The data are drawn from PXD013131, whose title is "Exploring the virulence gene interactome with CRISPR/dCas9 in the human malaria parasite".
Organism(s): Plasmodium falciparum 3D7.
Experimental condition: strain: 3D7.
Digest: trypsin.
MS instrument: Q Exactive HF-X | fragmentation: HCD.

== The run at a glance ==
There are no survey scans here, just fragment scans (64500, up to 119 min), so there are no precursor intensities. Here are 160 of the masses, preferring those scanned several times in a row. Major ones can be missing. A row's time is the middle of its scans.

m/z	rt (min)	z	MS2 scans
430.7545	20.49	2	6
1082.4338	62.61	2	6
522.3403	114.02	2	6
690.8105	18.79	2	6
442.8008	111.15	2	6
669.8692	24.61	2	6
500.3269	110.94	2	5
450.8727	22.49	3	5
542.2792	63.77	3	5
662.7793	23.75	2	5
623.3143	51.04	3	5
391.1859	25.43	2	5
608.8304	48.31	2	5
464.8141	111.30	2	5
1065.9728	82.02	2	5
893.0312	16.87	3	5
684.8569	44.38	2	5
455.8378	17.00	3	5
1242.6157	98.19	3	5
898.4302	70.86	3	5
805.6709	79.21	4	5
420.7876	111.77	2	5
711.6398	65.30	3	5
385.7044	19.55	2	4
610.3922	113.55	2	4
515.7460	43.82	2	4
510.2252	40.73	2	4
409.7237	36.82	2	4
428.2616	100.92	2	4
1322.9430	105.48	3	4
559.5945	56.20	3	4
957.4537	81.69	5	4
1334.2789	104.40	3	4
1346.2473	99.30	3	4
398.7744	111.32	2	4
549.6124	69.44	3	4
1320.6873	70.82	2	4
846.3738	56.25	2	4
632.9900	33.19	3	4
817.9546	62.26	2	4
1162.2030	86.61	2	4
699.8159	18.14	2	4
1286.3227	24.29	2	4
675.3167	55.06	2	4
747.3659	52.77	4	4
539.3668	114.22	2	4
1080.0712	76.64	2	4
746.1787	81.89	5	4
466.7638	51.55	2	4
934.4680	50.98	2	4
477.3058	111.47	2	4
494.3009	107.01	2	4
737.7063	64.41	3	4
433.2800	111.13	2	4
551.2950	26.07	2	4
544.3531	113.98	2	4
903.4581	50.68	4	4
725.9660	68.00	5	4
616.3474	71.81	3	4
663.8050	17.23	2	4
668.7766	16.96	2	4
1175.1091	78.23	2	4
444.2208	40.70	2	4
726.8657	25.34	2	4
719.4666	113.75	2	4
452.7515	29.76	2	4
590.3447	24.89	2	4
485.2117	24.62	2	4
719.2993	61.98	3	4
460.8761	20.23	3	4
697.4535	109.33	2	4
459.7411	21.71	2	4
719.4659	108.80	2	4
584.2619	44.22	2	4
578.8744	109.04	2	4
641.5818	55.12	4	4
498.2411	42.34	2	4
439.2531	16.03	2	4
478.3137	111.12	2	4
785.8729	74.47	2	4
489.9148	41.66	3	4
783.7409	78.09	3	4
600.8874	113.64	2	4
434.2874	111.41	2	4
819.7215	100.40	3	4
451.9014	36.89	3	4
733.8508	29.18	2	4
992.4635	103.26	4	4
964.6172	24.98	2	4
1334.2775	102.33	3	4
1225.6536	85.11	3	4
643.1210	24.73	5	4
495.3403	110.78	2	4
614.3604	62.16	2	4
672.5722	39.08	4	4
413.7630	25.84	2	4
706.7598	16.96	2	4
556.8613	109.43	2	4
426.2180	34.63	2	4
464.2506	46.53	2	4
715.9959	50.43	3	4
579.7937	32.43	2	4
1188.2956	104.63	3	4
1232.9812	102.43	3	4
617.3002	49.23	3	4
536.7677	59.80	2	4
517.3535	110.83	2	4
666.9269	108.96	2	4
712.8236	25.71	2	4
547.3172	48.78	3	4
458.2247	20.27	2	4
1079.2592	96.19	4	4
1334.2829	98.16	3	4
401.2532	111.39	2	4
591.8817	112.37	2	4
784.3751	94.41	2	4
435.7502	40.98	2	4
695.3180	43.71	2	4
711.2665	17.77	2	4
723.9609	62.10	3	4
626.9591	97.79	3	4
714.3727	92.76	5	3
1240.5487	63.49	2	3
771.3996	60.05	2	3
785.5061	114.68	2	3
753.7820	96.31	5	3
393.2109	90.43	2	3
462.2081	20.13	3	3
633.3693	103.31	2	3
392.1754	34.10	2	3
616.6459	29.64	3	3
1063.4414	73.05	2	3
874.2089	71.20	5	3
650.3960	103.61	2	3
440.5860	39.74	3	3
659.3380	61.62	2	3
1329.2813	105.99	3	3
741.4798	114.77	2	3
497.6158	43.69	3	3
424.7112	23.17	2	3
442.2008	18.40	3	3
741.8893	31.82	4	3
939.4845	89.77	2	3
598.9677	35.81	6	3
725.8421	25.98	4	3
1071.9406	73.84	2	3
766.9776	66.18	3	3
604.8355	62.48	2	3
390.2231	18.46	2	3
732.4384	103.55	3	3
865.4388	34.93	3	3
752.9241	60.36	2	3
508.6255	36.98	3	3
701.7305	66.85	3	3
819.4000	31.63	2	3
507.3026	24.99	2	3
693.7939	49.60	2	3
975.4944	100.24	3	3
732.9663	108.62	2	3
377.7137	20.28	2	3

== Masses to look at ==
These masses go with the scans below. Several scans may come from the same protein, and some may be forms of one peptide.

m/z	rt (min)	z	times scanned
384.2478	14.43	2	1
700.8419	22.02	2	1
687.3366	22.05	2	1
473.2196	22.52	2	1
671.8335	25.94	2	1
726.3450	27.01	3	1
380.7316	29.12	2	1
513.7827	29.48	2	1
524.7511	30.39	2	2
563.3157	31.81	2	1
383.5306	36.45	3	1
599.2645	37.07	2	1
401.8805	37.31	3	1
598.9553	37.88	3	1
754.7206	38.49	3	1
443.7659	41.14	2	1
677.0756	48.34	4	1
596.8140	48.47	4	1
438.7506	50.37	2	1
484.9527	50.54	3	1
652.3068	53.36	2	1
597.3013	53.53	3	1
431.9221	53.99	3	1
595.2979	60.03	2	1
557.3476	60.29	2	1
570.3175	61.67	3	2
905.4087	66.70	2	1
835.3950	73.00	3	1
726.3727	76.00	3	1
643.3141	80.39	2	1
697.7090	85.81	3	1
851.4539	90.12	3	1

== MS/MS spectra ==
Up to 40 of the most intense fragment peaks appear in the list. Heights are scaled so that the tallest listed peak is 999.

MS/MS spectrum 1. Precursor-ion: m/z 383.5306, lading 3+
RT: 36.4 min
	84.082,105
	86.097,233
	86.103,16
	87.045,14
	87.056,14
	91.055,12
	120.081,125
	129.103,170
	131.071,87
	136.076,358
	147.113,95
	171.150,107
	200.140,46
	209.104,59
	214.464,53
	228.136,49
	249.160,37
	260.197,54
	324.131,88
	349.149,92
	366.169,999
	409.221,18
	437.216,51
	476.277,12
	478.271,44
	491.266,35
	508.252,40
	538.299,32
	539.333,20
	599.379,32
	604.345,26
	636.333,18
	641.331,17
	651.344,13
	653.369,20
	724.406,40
Likeliest peptide: AHDIAYSMIK, probability 99%
Protein: Replication factor C subunit 4, putative (PF3D7_1241700, Q8I512)
Interpreted peaks: imm(K-NH3) at 84.082, imm(L/I) at 86.097, y1-H2O at 129.103, imm(Y) at 136.076, y1 at 147.113, b2 at 209.104, y2 at 260.197, b3 at 324.131, a4 at 409.221, b4 at 437.216, y4 at 478.271, b5 at 508.252, y5 at 641.331

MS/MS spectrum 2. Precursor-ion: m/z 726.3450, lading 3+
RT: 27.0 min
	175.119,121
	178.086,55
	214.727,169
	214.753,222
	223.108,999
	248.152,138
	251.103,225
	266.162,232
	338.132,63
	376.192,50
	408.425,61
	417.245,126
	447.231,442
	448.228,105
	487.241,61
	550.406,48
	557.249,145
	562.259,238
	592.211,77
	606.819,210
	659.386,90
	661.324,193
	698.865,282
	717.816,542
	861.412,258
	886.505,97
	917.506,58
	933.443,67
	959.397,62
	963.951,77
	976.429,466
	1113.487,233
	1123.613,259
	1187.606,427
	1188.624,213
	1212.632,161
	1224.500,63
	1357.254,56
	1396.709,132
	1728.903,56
Likeliest peptide: SYSTNNNPSPNDNLNKGNVK, probability 90%
Protein: PHAX domain-containing protein, putative (PF3D7_1021900, Q8IJI4)
Interpreted peaks: a2 at 223.108, b2 at 251.103, b3 at 338.132, y4 at 417.245, y11++ at 606.819, y6 at 659.386, y13++ at 698.865, y16-NH3++ at 861.412, y8 at 886.505, y18++ at 963.951, y11 at 1212.632, y13 at 1396.709

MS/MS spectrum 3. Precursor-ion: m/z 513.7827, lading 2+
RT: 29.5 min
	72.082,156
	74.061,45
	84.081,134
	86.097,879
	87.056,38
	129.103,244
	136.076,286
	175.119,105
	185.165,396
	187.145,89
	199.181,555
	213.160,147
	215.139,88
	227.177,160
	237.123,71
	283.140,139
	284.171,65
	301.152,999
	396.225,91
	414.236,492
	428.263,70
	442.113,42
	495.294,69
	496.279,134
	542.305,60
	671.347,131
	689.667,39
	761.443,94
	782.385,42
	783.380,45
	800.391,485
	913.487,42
Likeliest peptide: IIEENGPVR, probability 99%
Protein: Eukaryotic translation initiation factor 3 subunit I (PF3D7_0716800, Q8IBT2)
Interpreted peaks: imm(V) at 72.082, imm(L/I) at 86.097, imm(N) at 87.056, y1 at 175.119, a2 at 199.181, b2 at 227.177, y4 at 428.263, y5 at 542.305, y6 at 671.347, y7-H2O at 782.385, y7 at 800.391

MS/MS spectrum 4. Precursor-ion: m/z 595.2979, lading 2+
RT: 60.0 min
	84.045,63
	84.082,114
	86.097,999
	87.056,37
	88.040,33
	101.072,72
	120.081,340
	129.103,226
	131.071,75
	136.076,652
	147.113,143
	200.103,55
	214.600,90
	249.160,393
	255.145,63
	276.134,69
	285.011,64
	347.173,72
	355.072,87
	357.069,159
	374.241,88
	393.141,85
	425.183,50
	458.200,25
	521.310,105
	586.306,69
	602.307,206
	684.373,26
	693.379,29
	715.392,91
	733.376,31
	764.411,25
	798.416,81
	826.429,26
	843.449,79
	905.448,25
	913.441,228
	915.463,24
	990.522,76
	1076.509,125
Likeliest peptide: IYDNYFNIK, probability 99%
Protein: Rhoptry protein ROP14 (PF3D7_0613300, C6KSX6)
Interpreted peaks: imm(K-NH3) at 84.082, imm(L/I) at 86.097, imm(N) at 87.056, imm(D) at 88.040, imm(F) at 120.081, y1-H2O at 129.103, imm(Y) at 136.076, y1 at 147.113, a2 at 249.160, y3 at 374.241, int YDN at 393.141, int NYF at 425.183, y4 at 521.310, y5 at 684.373, y6 at 798.416, y7 at 913.441, y8 at 1076.509

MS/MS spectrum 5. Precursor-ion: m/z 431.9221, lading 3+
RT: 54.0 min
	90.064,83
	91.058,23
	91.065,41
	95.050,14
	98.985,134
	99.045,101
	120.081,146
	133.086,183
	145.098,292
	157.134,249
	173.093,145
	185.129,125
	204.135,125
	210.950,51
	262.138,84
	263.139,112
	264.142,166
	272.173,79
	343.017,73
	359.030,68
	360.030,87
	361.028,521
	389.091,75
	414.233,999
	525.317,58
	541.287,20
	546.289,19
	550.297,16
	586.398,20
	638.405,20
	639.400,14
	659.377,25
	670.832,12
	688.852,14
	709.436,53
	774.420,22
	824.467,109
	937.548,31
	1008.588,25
Likeliest peptide: TAIAIDAIIHQK, probability 99%
Protein: ATP synthase subunit alpha (PF3D7_0217100, O96252)
Interpreted peaks: a2 at 145.098, b2 at 173.093, y4 at 525.317, y5 at 638.405, y6 at 709.436, y7 at 824.467, y8 at 937.548, y9 at 1008.588

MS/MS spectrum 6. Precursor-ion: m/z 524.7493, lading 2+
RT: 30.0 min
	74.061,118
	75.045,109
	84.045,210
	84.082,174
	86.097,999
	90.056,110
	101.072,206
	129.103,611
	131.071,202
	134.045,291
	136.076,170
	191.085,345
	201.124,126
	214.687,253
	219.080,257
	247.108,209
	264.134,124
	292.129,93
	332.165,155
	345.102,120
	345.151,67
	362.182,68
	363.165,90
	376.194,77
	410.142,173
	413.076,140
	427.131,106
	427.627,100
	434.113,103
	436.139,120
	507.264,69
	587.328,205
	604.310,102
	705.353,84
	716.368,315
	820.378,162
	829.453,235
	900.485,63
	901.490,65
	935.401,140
Likeliest peptide: IDDTDLSNR, probability 99%
Protein: PHAX domain-containing protein, putative (PF3D7_1021900, Q8IJI4)
Interpreted peaks: imm(T) at 74.061, imm(L/I) at 86.097, a2 at 201.124, y3 at 376.194, y5 at 604.310, y6 at 705.353, y7 at 820.378, y8 at 935.401

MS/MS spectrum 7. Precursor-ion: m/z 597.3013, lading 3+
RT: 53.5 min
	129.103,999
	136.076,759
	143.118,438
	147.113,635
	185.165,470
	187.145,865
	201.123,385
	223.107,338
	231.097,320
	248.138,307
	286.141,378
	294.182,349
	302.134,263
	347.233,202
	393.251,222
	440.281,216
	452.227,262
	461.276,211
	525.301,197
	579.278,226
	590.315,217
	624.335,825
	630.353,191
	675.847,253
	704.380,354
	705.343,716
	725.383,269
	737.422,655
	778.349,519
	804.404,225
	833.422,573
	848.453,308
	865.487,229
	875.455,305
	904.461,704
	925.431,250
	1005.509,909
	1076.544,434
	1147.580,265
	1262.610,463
Likeliest peptide: NSIHPNDFQIYNSLK, probability 99%
Protein: Bifunctional dihydrofolate reductase-thymidylate synthase (PF3D7_0417200, Q8I1R6)
Interpreted peaks: y1-H2O at 129.103, imm(Y) at 136.076, y1 at 147.113, y3 at 347.233, b4 at 452.227, y4 at 461.276, y5 at 624.335, y6 at 737.422, b7 at 778.349, y7-NH3 at 848.453, y7 at 865.487, b8 at 925.431

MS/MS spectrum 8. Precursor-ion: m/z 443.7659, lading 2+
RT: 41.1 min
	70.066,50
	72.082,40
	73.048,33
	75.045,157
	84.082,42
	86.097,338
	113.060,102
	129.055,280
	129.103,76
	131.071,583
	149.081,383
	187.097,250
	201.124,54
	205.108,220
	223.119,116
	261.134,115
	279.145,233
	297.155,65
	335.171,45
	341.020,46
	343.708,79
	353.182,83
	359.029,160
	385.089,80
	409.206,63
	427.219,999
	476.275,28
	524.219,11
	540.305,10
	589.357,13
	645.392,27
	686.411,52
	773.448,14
Likeliest peptide: ISPIEISK, probability 90%
Protein: ATP synthase subunit alpha (PF3D7_0217100, O96252)
Interpreted peaks: imm(P) at 70.066, imm(K-NH3) at 84.082, imm(L/I) at 86.097, y1-H2O at 129.103, b2 at 201.124, y6++ at 343.708, y4 at 476.275, b5 at 540.305, y5 at 589.357, y6 at 686.411, y7 at 773.448

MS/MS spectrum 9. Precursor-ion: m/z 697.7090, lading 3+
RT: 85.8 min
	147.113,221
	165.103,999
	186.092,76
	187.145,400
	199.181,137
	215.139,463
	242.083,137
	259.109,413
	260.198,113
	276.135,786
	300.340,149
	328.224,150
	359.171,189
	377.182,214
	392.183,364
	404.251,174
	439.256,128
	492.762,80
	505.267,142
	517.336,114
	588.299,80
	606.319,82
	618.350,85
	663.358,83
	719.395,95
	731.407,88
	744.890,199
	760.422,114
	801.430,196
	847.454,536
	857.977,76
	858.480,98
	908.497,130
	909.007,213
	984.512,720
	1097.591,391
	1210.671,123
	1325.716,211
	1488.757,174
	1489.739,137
Likeliest peptide: FQTLLYDIIHSNELGSIK, probability 99%
Protein: Eukaryotic translation initiation factor 3 subunit I (PF3D7_0716800, Q8IBT2)
Interpreted peaks: y1 at 147.113, int TL-CO at 187.145, int TL at 215.139, b2-NH3 at 259.109, y2 at 260.198, b2 at 276.135, int TLL at 328.224, b3-H2O at 359.171, b3 at 377.182, int LYD at 392.183, y4 at 404.251, y9++ at 492.762, int LLYD at 505.267, y5 at 517.336, y12++ at 663.358, y13++ at 744.890, y7 at 760.422, y14++ at 801.430, y8 at 847.454, y15++ at 857.977, y15++ M+1 at 858.480, y16++ at 908.497, y9 at 984.512, y10 at 1097.591, y11 at 1210.671, y12 at 1325.716

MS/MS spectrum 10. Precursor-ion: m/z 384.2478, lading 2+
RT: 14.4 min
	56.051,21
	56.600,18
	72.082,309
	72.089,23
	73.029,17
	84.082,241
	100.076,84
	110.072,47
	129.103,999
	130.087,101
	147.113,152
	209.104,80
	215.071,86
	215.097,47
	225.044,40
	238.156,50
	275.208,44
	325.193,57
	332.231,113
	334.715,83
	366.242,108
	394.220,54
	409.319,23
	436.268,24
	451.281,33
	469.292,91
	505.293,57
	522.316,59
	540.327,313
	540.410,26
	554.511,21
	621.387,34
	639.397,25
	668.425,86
Likeliest peptide: VKAHGKK, probability 99%
Protein: Hemoglobin subunit beta (HBB, P02070, Bos taurus) (or a close relative), a common contaminant
Interpreted peaks: imm(V) at 72.082, imm(K-NH3) at 84.082, imm(H) at 110.072, y1-H2O at 129.103, y1-NH3 at 130.087, y1 at 147.113, y2 at 275.208, y3 at 332.231, y6++ at 334.715, int KAHG at 394.220, b4 at 436.268, y4-H2O at 451.281, y4 at 469.292, y5 at 540.327, b6 at 621.387, y6 at 668.425

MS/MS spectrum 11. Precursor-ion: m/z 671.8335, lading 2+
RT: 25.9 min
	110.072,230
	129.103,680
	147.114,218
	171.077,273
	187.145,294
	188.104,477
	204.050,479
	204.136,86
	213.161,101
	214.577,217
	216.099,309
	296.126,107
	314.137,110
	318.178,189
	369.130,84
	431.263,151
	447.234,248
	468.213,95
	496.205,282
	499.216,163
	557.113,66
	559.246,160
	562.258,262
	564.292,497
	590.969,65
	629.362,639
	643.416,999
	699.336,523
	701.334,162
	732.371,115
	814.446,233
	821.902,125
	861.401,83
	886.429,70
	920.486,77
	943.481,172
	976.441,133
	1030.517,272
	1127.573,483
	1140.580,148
Likeliest peptide: NTPSEGQPNTGLK, probability 98%
Protein: Erythrocyte membrane protein 3 (PF3D7_0201900, O96124)
Interpreted peaks: y1-H2O at 129.103, y1 at 147.114, a2 at 188.104, b2 at 216.099, b3-NH3 at 296.126, int PSE at 314.137, int PSEGQ at 499.216, y11++ at 564.292, y6 at 629.362, y8 at 814.446, y9 at 943.481, y10 at 1030.517, y11 at 1127.573

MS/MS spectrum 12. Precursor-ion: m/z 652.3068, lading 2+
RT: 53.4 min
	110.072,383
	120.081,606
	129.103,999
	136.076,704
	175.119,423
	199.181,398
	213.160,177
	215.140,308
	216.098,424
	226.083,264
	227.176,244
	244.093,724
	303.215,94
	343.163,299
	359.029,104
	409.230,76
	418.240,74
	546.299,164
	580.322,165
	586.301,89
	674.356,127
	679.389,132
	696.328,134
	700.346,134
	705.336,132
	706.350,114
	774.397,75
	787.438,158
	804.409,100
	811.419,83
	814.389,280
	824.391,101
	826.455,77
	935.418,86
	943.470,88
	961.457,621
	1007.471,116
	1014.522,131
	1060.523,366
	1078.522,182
Likeliest peptide: NEVFNNYTFR, probability 99%
Protein: Bifunctional dihydrofolate reductase-thymidylate synthase (PF3D7_0417200, Q8I1R6)
Interpreted peaks: imm(F) at 120.081, imm(Y) at 136.076, y1 at 175.119, a2 at 216.098, b2-H2O at 226.083, b2 at 244.093, b3 at 343.163, y4 at 586.301, y5 at 700.346, y6 at 814.389, y7 at 961.457, y8 at 1060.523

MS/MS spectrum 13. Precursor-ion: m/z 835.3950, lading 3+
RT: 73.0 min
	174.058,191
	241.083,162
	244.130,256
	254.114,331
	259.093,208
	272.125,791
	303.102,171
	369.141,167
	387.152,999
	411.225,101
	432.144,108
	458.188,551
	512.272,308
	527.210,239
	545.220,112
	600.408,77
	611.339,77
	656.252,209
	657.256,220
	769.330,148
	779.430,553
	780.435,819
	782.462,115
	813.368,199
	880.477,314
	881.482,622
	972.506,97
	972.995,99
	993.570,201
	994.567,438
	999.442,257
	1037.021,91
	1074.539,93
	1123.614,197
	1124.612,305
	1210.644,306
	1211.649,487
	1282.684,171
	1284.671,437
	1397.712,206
Likeliest peptide: [Acetyl]-MEEETNTQSKPLDDEDINILK, probability 90%
Protein: 26S protease regulatory subunit 7, putative (PF3D7_1311500, Q8IEK3)
Interpreted peaks: b1 at 174.058, b2 at 303.102, b3 at 432.144, y5 at 600.408, y17++ at 972.506, y18++ at 1037.021, y9 at 1074.539, y11 at 1284.671

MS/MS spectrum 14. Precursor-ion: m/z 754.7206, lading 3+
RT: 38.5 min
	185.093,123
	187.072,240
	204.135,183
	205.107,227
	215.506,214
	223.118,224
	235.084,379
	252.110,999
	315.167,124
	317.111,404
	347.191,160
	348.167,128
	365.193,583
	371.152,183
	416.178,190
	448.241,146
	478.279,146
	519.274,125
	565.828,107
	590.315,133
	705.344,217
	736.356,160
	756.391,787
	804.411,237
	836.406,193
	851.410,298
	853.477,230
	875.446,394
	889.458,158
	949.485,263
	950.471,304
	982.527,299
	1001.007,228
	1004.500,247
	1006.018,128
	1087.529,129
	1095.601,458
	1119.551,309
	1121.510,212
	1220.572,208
Likeliest peptide: NHIILAGGQAAEHVTTTASGEGK, probability 90%
Protein: Eukaryotic translation initiation factor 3 subunit I (PF3D7_0716800, Q8IBT2)
Interpreted peaks: y2 at 204.135, b2-NH3 at 235.084, b2 at 252.110, y3-H2O at 315.167, b3-NH3 at 348.167, b3 at 365.193, b4 at 478.279, y18++ at 836.406, y9 at 851.410, y20++ at 949.485, y10 at 950.471, y21++ at 1006.018, y11 at 1087.529

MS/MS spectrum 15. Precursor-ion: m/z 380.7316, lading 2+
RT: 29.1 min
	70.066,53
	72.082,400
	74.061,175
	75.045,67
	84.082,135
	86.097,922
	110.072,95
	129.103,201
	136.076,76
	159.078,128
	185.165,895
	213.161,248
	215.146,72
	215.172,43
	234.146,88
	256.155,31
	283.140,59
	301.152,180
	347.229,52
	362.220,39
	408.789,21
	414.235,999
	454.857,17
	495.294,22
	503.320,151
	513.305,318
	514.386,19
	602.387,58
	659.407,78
Likeliest peptide: TGVGVLSK, probability 98%
Protein: Bifunctional dihydrofolate reductase-thymidylate synthase (PF3D7_0417200, Q8I1R6)
Interpreted peaks: imm(V) at 72.082, a1 at 74.061, imm(K-NH3) at 84.082, imm(L/I) at 86.097, y1-H2O at 129.103, b2 at 159.078, int VL-CO at 185.165, int VL at 213.161, y2 at 234.146, y3 at 347.229, b5 at 414.235, y5 at 503.320, y6 at 602.387, y7 at 659.407

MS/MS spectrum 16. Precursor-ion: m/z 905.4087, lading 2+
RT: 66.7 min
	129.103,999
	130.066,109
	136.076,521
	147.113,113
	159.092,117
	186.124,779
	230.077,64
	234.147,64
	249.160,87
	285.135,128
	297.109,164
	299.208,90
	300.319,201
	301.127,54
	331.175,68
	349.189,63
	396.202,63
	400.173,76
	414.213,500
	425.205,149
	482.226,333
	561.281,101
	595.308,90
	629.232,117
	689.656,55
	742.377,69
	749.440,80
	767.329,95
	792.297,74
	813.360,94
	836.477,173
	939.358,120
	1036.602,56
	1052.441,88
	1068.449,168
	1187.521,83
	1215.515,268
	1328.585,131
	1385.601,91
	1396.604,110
Likeliest peptide: IYHFDNDYFIGKYD, probability 99%
Protein: Eukaryotic translation initiation factor 3 subunit I (PF3D7_0716800, Q8IBT2)
Interpreted peaks: imm(Y) at 136.076, int GK at 186.124, int DN at 230.077, a2 at 249.160, int HF at 285.135, y2 at 297.109, int IGK at 299.208, int YH at 301.127, int GKY at 349.189, b3-H2O at 396.202, b3 at 414.213, y3 at 425.205, y4 at 482.226, b4 at 561.281, y5 at 595.308, y6 at 742.377, y12++ at 767.329, b8 at 1068.449, a9 at 1187.521, b9 at 1215.515, b10 at 1328.585, b11 at 1385.601, y11 at 1396.604

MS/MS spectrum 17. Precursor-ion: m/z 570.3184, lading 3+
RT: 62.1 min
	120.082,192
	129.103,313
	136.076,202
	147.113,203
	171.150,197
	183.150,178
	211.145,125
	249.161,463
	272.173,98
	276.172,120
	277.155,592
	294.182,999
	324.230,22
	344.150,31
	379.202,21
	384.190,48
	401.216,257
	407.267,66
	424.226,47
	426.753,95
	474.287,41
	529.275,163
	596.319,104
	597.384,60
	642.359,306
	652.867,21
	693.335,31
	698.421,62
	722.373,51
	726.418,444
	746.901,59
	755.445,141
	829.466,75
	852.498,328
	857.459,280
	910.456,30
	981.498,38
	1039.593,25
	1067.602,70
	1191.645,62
Likeliest peptide: LREVVEMPLLQPER, probability 90%
Protein: 26S protease regulatory subunit 7, putative (PF3D7_1311500, Q8IEK3)
Interpreted peaks: int PLL at 324.230, y3-NH3 at 384.190, y3 at 401.216, y7++ at 426.753, y4 at 529.275, y5 at 642.359, a6 at 698.421, b6 at 726.418, y6 at 755.445, a7 at 829.466, y7 at 852.498, b7 at 857.459, b9 at 1067.602

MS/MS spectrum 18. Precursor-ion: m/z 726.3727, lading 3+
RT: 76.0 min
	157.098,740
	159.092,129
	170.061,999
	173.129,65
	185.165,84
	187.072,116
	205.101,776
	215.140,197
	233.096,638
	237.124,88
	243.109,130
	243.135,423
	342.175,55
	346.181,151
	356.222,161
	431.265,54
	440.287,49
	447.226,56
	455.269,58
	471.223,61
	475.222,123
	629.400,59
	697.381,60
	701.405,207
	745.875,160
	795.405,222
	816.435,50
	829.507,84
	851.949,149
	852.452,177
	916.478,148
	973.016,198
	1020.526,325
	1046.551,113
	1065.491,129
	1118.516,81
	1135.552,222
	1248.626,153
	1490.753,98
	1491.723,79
Likeliest peptide: TMLEIVNQLDGFDNRGNIK, probability 99%
Protein: 26S protease regulatory subunit 7, putative (PF3D7_1311500, Q8IEK3)
Interpreted peaks: a2 at 205.101, int LE-CO at 215.140, b2 at 233.096, int NQ at 243.109, int LE at 243.135, b3 at 346.181, int LEI at 356.222, y4 at 431.265, a4 at 447.226, int NQLD at 471.223, b4 at 475.222, y6 at 701.405, y13++ at 745.875, y14++ at 795.405, y7 at 816.435, y15++ at 851.949, y15++ M+1 at 852.452, y16++ at 916.478, y17++ at 973.016, y9 at 1020.526, y10-NH3 at 1118.516, y10 at 1135.552, y11 at 1248.626, y13 at 1490.753

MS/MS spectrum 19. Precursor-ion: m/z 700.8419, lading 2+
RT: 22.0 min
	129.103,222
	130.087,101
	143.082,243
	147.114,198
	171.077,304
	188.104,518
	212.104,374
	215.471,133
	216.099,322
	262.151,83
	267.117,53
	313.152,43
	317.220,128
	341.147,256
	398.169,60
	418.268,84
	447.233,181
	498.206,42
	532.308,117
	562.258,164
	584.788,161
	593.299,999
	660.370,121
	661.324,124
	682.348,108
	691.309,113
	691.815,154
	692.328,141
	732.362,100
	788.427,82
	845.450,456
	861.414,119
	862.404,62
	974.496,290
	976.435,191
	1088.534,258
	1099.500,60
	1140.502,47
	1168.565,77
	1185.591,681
Likeliest peptide: NTPNEGQQNTGLK, probability 99%
Protein: Erythrocyte membrane protein 3 (PF3D7_0201900, O96124)
Interpreted peaks: y1-H2O at 129.103, y1-NH3 at 130.087, y1 at 147.114, a2 at 188.104, int PN at 212.104, b2 at 216.099, b3 at 313.152, y3 at 317.220, int PNE at 341.147, int PNEG at 398.169, y4 at 418.268, y5 at 532.308, y11-NH3++ at 584.788, y11++ at 593.299, y6 at 660.370, precursor-NH3++ at 692.328, y7 at 788.427, y8 at 845.450, y9 at 974.496, y10 at 1088.534, y11-NH3 at 1168.565, y11 at 1185.591

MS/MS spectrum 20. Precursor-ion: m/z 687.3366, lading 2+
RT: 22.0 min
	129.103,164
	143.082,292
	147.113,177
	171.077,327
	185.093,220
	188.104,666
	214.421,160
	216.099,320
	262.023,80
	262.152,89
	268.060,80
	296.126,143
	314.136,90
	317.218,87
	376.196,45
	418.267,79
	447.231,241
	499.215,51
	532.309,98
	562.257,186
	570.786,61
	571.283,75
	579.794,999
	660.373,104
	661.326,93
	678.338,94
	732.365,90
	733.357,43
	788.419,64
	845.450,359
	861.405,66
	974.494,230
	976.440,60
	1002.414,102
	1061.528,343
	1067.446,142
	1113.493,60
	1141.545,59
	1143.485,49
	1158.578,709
Likeliest peptide: NTPSEGQQNTGLK, probability 99%
Protein: Erythrocyte membrane protein 3 (PF3D7_0201900, O96124)
Interpreted peaks: y1-H2O at 129.103, y1 at 147.113, int PS at 185.093, a2 at 188.104, b2 at 216.099, b3-NH3 at 296.126, int PSE at 314.136, y3 at 317.218, y4 at 418.267, int PSEGQ at 499.215, y5 at 532.309, y11-H2O++ at 570.786, y11-NH3++ at 571.283, y11++ at 579.794, y6 at 660.373, precursor-H2O++ at 678.338, y8 at 845.450, y9 at 974.494, y10 at 1061.528, y11-NH3 at 1141.545, y11 at 1158.578

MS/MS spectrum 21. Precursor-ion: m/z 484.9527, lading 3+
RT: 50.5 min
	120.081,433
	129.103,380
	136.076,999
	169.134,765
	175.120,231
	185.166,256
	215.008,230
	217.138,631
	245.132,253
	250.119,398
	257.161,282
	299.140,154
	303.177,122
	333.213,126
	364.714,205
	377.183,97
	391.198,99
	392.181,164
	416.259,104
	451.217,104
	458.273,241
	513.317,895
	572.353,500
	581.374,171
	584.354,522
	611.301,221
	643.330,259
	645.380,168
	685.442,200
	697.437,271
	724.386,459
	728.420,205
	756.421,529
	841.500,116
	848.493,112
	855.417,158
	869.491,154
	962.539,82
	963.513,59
Likeliest peptide: GFRPQGLIAPIQR, probability 99%
Protein: Uncharacterized protein (PF3D7_1244700, Q8I4Y4)
Interpreted peaks: imm(F) at 120.081, y1 at 175.120, y4++ at 257.161, y2 at 303.177, y3 at 416.259, y4 at 513.317, y5 at 584.354, b6 at 643.330, y6 at 697.437, a7 at 728.420, b7 at 756.421, b8 at 869.491

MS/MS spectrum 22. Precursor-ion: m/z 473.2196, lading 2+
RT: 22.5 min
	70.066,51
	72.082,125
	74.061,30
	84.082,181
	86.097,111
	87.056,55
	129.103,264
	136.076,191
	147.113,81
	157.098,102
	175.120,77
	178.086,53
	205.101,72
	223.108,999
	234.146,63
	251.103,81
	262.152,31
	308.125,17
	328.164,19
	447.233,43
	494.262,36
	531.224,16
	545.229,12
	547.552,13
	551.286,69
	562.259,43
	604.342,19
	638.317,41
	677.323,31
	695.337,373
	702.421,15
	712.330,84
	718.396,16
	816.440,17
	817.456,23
Likeliest peptide: SYGSGPYSK, probability 99%
Protein: 26S protease regulatory subunit 7, putative (PF3D7_1311500, Q8IEK3)
Interpreted peaks: imm(P) at 70.066, imm(K-NH3) at 84.082, y1-H2O at 129.103, imm(Y) at 136.076, y1 at 147.113, a2 at 223.108, y2 at 234.146, b2 at 251.103, b3 at 308.125, y4 at 494.262, b6-H2O at 531.224, y5 at 551.286, y6 at 638.317, y7-H2O at 677.323, y7 at 695.337

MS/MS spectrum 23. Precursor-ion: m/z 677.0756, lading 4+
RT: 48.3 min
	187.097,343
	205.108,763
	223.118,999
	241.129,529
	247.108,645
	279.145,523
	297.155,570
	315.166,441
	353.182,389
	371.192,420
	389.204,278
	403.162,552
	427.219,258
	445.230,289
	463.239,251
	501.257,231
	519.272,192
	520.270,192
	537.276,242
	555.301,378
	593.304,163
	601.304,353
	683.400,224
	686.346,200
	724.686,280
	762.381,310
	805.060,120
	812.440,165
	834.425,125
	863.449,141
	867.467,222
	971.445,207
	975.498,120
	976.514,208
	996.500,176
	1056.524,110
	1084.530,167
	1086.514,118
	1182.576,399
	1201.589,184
Likeliest peptide: EYQLDNEVRDELPEYEKGHVSR, probability 90%
Protein: Erythrocyte membrane protein 3 (PF3D7_0201900, O96124)
Interpreted peaks: y4-NH3++ at 241.129, int EKG-H2O at 297.155, int EKG at 315.166, b3-H2O at 403.162, y5 at 555.301, y10++ at 601.304, y6 at 683.400, y17+++ at 686.346, y18+++ at 724.686, y19+++ at 762.381, y20+++ at 805.060, y7 at 812.440, y8 at 975.498, y18++ at 1086.514, y10 at 1201.589

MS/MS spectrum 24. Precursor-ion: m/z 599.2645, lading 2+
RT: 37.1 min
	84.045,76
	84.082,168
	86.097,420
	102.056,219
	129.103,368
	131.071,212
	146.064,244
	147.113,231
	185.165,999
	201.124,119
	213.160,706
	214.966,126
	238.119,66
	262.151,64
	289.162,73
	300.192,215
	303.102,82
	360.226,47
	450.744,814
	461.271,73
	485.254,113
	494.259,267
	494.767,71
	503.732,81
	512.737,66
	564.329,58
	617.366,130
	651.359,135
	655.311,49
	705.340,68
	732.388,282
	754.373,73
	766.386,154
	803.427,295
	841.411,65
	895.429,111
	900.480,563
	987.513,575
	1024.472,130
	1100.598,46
Likeliest peptide: [Acetyl]-MEEDSFKNR, probability 90%
Protein: Replication factor C subunit 4, putative (PF3D7_1241700, Q8I512)
Interpreted peaks: imm(E-H2O) at 84.045, imm(K-NH3) at 84.082, imm(E) at 102.056, a1 at 146.064, y2 at 289.162, b2 at 303.102, y8-H2O++ at 503.732, y8++ at 512.737, y4 at 564.329, y5 at 651.359, y6 at 766.386, y7 at 895.429, y8 at 1024.472

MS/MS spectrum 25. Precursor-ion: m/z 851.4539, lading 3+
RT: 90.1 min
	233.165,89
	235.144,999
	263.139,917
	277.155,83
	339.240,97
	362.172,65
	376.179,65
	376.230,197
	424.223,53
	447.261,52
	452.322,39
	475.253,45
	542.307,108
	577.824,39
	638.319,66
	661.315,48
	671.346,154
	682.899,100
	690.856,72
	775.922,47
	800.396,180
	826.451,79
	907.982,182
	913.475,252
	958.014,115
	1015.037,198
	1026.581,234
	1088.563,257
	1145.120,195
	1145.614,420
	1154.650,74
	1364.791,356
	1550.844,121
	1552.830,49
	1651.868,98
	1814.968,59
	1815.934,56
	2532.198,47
Likeliest peptide: VYLFDVYTGEPLKIIEENGPVR at M+1, probability 99%
Protein: Eukaryotic translation initiation factor 3 subunit I (PF3D7_0716800, Q8IBT2)
Interpreted peaks: a2 at 235.144, b2 at 263.139, int YL at 277.155, int PLK at 339.240, int FDV at 362.172, b3 at 376.230, int YLF at 424.223, int PLKI at 452.322, int LFDV at 475.253, y5 at 542.307, y10++ at 577.824, b5 at 638.319, y6 at 671.346, y12++ at 682.899, y14++ at 775.922, y7 at 800.396, y15++ at 826.451, y16++ at 907.982, y8 at 913.475, y18++ at 1015.037, y19++ at 1088.563, y20++ at 1145.120, y20++ M+1 at 1145.614, y10 at 1154.650, y12 at 1364.791, y14 at 1550.844, y16 at 1814.968

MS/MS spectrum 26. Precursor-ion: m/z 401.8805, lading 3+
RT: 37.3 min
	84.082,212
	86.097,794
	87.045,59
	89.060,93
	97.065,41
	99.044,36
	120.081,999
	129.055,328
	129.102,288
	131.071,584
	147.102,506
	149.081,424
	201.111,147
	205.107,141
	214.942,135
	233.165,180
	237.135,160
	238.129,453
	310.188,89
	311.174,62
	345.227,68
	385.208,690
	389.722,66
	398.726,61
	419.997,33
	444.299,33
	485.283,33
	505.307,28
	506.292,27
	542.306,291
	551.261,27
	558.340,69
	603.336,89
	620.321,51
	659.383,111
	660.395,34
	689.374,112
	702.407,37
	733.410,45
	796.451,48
Likeliest peptide: FPYHTNVIGR, probability 99%
Protein: Sphingomyelin phosphodiesterase (PF3D7_1238600, Q8I537)
Interpreted peaks: imm(L/I) at 86.097, imm(F) at 120.081, y3 at 345.227, y7-H2O++ at 389.722, y7++ at 398.726, y4 at 444.299, y5 at 558.340, y6 at 659.383, y7 at 796.451

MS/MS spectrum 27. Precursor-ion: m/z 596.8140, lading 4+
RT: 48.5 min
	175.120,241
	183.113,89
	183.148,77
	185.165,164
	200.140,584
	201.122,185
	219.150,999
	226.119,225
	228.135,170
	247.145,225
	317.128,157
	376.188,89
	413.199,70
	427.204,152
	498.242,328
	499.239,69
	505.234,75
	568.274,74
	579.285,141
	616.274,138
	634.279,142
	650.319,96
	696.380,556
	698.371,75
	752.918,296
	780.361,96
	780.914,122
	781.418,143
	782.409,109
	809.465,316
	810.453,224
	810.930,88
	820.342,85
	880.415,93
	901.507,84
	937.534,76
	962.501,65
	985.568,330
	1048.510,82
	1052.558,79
Likeliest peptide: FVEFNKDPLNQDKIVVAHDR, probability 90%
Protein: Eukaryotic translation initiation factor 3 subunit I (PF3D7_0716800, Q8IBT2)
Interpreted peaks: y1 at 175.120, int LN-CO at 200.140, a2 at 219.150, int LN at 228.135, b2 at 247.145, b3 at 376.188, y3 at 427.204, y4 at 498.242, int PLNQD at 568.274, y6 at 696.380, y13++ at 752.918, y7 at 809.465, b7 at 880.415

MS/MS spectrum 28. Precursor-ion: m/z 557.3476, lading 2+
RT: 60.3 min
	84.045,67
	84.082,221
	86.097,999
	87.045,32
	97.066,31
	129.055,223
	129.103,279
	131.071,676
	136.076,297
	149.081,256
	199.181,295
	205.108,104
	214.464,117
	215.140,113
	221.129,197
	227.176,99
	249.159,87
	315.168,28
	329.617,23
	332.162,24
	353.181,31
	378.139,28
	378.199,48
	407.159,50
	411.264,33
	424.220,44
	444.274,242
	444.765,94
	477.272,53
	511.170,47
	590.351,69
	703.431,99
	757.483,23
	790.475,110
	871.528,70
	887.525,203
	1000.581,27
Likeliest peptide: ILPSLLVSGSK, probability 99%
Protein: Periodic tryptophan protein 1, putative (PF3D7_1237600, A0A144A0C0)
Interpreted peaks: imm(K-NH3) at 84.082, imm(L/I) at 86.097, y1-H2O at 129.103, a2 at 199.181, b2 at 227.176, y4 at 378.199, b4 at 411.264, y5 at 477.272, y6 at 590.351, y7 at 703.431, y8 at 790.475, y9 at 887.525

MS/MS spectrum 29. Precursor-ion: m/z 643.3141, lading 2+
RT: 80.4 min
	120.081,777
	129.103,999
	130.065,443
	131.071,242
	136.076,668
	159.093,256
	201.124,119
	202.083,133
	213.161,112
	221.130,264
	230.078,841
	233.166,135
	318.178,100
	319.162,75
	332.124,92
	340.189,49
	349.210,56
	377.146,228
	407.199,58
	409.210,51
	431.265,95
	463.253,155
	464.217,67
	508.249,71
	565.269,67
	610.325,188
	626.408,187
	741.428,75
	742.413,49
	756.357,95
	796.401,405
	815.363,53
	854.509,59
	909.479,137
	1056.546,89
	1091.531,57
Likeliest peptide: DNFLWFNTTK, probability 99%
Protein: Dihydroorotate dehydrogenase (quinone), mitochondrial (PFF0160c, Q08210)
Interpreted peaks: imm(F) at 120.081, y1-H2O at 129.103, imm(W) at 159.093, a2 at 202.083, b2 at 230.078, y3 at 349.210, b3 at 377.146, y4 at 463.253, int FNTT at 464.217, y5 at 610.325, y6 at 796.401, y7 at 909.479, y8 at 1056.546

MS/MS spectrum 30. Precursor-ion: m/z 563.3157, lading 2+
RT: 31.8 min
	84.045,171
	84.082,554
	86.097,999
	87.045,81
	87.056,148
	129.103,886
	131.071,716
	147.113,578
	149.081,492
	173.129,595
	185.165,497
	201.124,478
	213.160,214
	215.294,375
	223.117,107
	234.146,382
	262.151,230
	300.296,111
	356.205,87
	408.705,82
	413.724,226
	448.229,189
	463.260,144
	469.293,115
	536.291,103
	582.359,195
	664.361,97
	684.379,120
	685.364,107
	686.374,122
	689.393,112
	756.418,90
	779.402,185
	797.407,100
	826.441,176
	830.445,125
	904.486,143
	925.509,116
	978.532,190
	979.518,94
Likeliest peptide: SIVHDNLISK, probability 85%
Protein: Periodic tryptophan protein 1, putative (PF3D7_1237600, A0A144A0C0)
Interpreted peaks: imm(K-NH3) at 84.082, imm(L/I) at 86.097, imm(N) at 87.056, y1-H2O at 129.103, y1 at 147.113, a2 at 173.129, b2 at 201.124, y2 at 234.146, y7++ at 413.724, y8++ at 463.260, b7 at 779.402, y7 at 826.441, y8 at 925.509, b9 at 979.518

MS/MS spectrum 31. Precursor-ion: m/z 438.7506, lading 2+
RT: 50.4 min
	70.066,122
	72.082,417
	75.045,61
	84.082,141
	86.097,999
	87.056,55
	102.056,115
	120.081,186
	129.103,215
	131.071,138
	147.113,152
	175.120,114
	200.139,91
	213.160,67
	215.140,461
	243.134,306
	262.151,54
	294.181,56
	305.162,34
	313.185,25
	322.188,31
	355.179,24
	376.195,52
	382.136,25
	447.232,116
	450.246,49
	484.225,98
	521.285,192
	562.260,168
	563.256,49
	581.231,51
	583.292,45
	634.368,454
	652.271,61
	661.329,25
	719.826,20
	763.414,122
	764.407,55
Likeliest peptide: LELAQFR, probability 99%
Protein: ATP synthase subunit alpha (PF3D7_0217100, O96252)
Interpreted peaks: imm(L/I) at 86.097, imm(E) at 102.056, imm(F) at 120.081, y1 at 175.120, a2 at 215.140, b2 at 243.134, y2-NH3 at 305.162, int LAQ at 313.185, y2 at 322.188, y3 at 450.246, y4 at 521.285, y5 at 634.368, y6 at 763.414

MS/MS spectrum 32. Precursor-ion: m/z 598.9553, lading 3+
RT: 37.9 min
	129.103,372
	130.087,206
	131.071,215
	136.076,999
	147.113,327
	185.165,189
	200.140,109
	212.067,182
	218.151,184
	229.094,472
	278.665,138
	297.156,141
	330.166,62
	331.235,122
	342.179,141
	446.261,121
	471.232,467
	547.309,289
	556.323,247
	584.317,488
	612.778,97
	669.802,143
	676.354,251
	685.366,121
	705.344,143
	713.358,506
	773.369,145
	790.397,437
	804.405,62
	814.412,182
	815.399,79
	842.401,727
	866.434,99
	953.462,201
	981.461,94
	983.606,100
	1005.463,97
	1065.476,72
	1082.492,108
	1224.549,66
Likeliest peptide: ARENLEEYNETDLAK, probability 99%
Protein: Erythrocyte membrane protein 3 (PF3D7_0201900, O96124)
Interpreted peaks: y1-H2O at 129.103, y1-NH3 at 130.087, imm(Y) at 136.076, y1 at 147.113, y2-H2O at 200.140, y2 at 218.151, y6-NH3++ at 330.166, y3 at 331.235, y4 at 446.261, b4 at 471.232, y5 at 547.309, a5 at 556.323, b5 at 584.317, y6 at 676.354, a6 at 685.366, b6 at 713.358, y7-NH3 at 773.369, y7 at 790.397, a7 at 814.412, b7 at 842.401, y8 at 953.462, b8 at 1005.463, y9-NH3 at 1065.476

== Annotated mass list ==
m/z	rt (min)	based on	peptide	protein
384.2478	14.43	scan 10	VKAHGKK	HBB of Bos taurus (or a close relative), a contaminant
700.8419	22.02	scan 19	NTPNEGQQNTGLK	Erythrocyte membrane protein 3 (O96124)
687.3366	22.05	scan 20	NTPSEGQQNTGLK	Erythrocyte membrane protein 3 (O96124)
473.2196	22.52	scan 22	SYGSGPYSK	26S protease regulatory subunit 7, putative (Q8IEK3)
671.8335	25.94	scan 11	NTPSEGQPNTGLK	Erythrocyte membrane protein 3 (O96124)
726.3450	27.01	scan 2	SYSTNNNPSPNDNLNKGNVK	PHAX domain-containing protein, putative (Q8IJI4)
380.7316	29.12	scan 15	TGVGVLSK	Bifunctional dihydrofolate reductase-thymidylate synthase (Q8I1R6)
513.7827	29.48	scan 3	IIEENGPVR	Eukaryotic translation initiation factor 3 subunit I (Q8IBT2)
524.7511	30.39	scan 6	IDDTDLSNR	PHAX domain-containing protein, putative (Q8IJI4)
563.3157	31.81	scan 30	SIVHDNLISK	Periodic tryptophan protein 1, putative (A0A144A0C0)
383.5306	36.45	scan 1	AHDIAYSMIK	Replication factor C subunit 4, putative (Q8I512)
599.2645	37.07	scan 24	[Acetyl]-MEEDSFKNR	Replication factor C subunit 4, putative (Q8I512)
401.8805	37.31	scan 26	FPYHTNVIGR	Sphingomyelin phosphodiesterase (Q8I537)
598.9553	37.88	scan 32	ARENLEEYNETDLAK	Erythrocyte membrane protein 3 (O96124)
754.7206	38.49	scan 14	NHIILAGGQAAEHVTTTASGEGK	Eukaryotic translation initiation factor 3 subunit I (Q8IBT2)
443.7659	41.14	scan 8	ISPIEISK	ATP synthase subunit alpha (O96252)
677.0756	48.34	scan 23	EYQLDNEVRDELPEYEKGHVSR	Erythrocyte membrane protein 3 (O96124)
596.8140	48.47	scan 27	FVEFNKDPLNQDKIVVAHDR	Eukaryotic translation initiation factor 3 subunit I (Q8IBT2)
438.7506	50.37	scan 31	LELAQFR	ATP synthase subunit alpha (O96252)
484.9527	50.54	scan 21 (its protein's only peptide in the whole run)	GFRPQGLIAPIQR	Uncharacterized protein (Q8I4Y4) (rests on one peptide)
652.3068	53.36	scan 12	NEVFNNYTFR	Bifunctional dihydrofolate reductase-thymidylate synthase (Q8I1R6)
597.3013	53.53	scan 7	NSIHPNDFQIYNSLK	Bifunctional dihydrofolate reductase-thymidylate synthase (Q8I1R6)
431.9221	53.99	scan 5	TAIAIDAIIHQK	ATP synthase subunit alpha (O96252)
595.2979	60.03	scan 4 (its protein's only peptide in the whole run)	IYDNYFNIK	Rhoptry protein ROP14 (C6KSX6) (rests on one peptide)
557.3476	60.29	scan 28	ILPSLLVSGSK	Periodic tryptophan protein 1, putative (A0A144A0C0)
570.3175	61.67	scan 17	LREVVEMPLLQPER	26S protease regulatory subunit 7, putative (Q8IEK3)
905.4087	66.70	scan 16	IYHFDNDYFIGKYD	Eukaryotic translation initiation factor 3 subunit I (Q8IBT2)
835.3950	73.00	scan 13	[Acetyl]-MEEETNTQSKPLDDEDINILK	26S protease regulatory subunit 7, putative (Q8IEK3)
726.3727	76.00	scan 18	TMLEIVNQLDGFDNRGNIK	26S protease regulatory subunit 7, putative (Q8IEK3)
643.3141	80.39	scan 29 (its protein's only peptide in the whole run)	DNFLWFNTTK	PFF0160c (rests on one peptide)
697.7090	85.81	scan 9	FQTLLYDIIHSNELGSIK	Eukaryotic translation initiation factor 3 subunit I (Q8IBT2)
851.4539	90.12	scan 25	VYLFDVYTGEPLKIIEENGPVR at M+1	Eukaryotic translation initiation factor 3 subunit I (Q8IBT2)

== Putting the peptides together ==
- Scans 1 and 24: 2 peptides of Replication factor C subunit 4, putative (PF3D7_1241700, Q8I512). These scans cover residues 1-9 and 258-267 of its 336 residues.
- Scans 2 and 6: 2 peptides of PHAX domain-containing protein, putative (PF3D7_1021900, Q8IJI4). These scans cover residues 563-582 and 1519-1527 of its 2290 residues.
- Scans 3, 9, 14, 16, 25 and 27: 6 peptides of Eukaryotic translation initiation factor 3 subunit I (PF3D7_0716800, Q8IBT2). These scans cover residues 75-116, 245-285 and 314-327 of its 327 residues.
- Scans 5, 8 and 31: 3 peptides of ATP synthase subunit alpha (PF3D7_0217100, O96252). These scans cover residues 36-43, 215-226 and 432-438 of its 551 residues.
- Scans 7, 12 and 15: 3 peptides of Bifunctional dihydrofolate reductase-thymidylate synthase (PF3D7_0417200, Q8I1R6). These scans cover residues 29-38, 305-319 and 346-353 of its 608 residues.
- Scans 11, 19, 20, 23 and 32: 5 peptides of Erythrocyte membrane protein 3 (PF3D7_0201900, O96124). These scans cover residues 602-623, 873-887, 1357-1369, 1760-1772 and 1981-1993 of its 2441 residues.
- Scans 13, 17, 18 and 22: 4 peptides of 26S protease regulatory subunit 7, putative (PF3D7_1311500, Q8IEK3). These scans cover residues 1-30, 174-187 and 285-303 of its 420 residues.
- Scans 28 and 30: 2 peptides of Periodic tryptophan protein 1, putative (PF3D7_1237600, A0A144A0C0). These scans cover residues 122-131 and 290-300 of its 502 residues.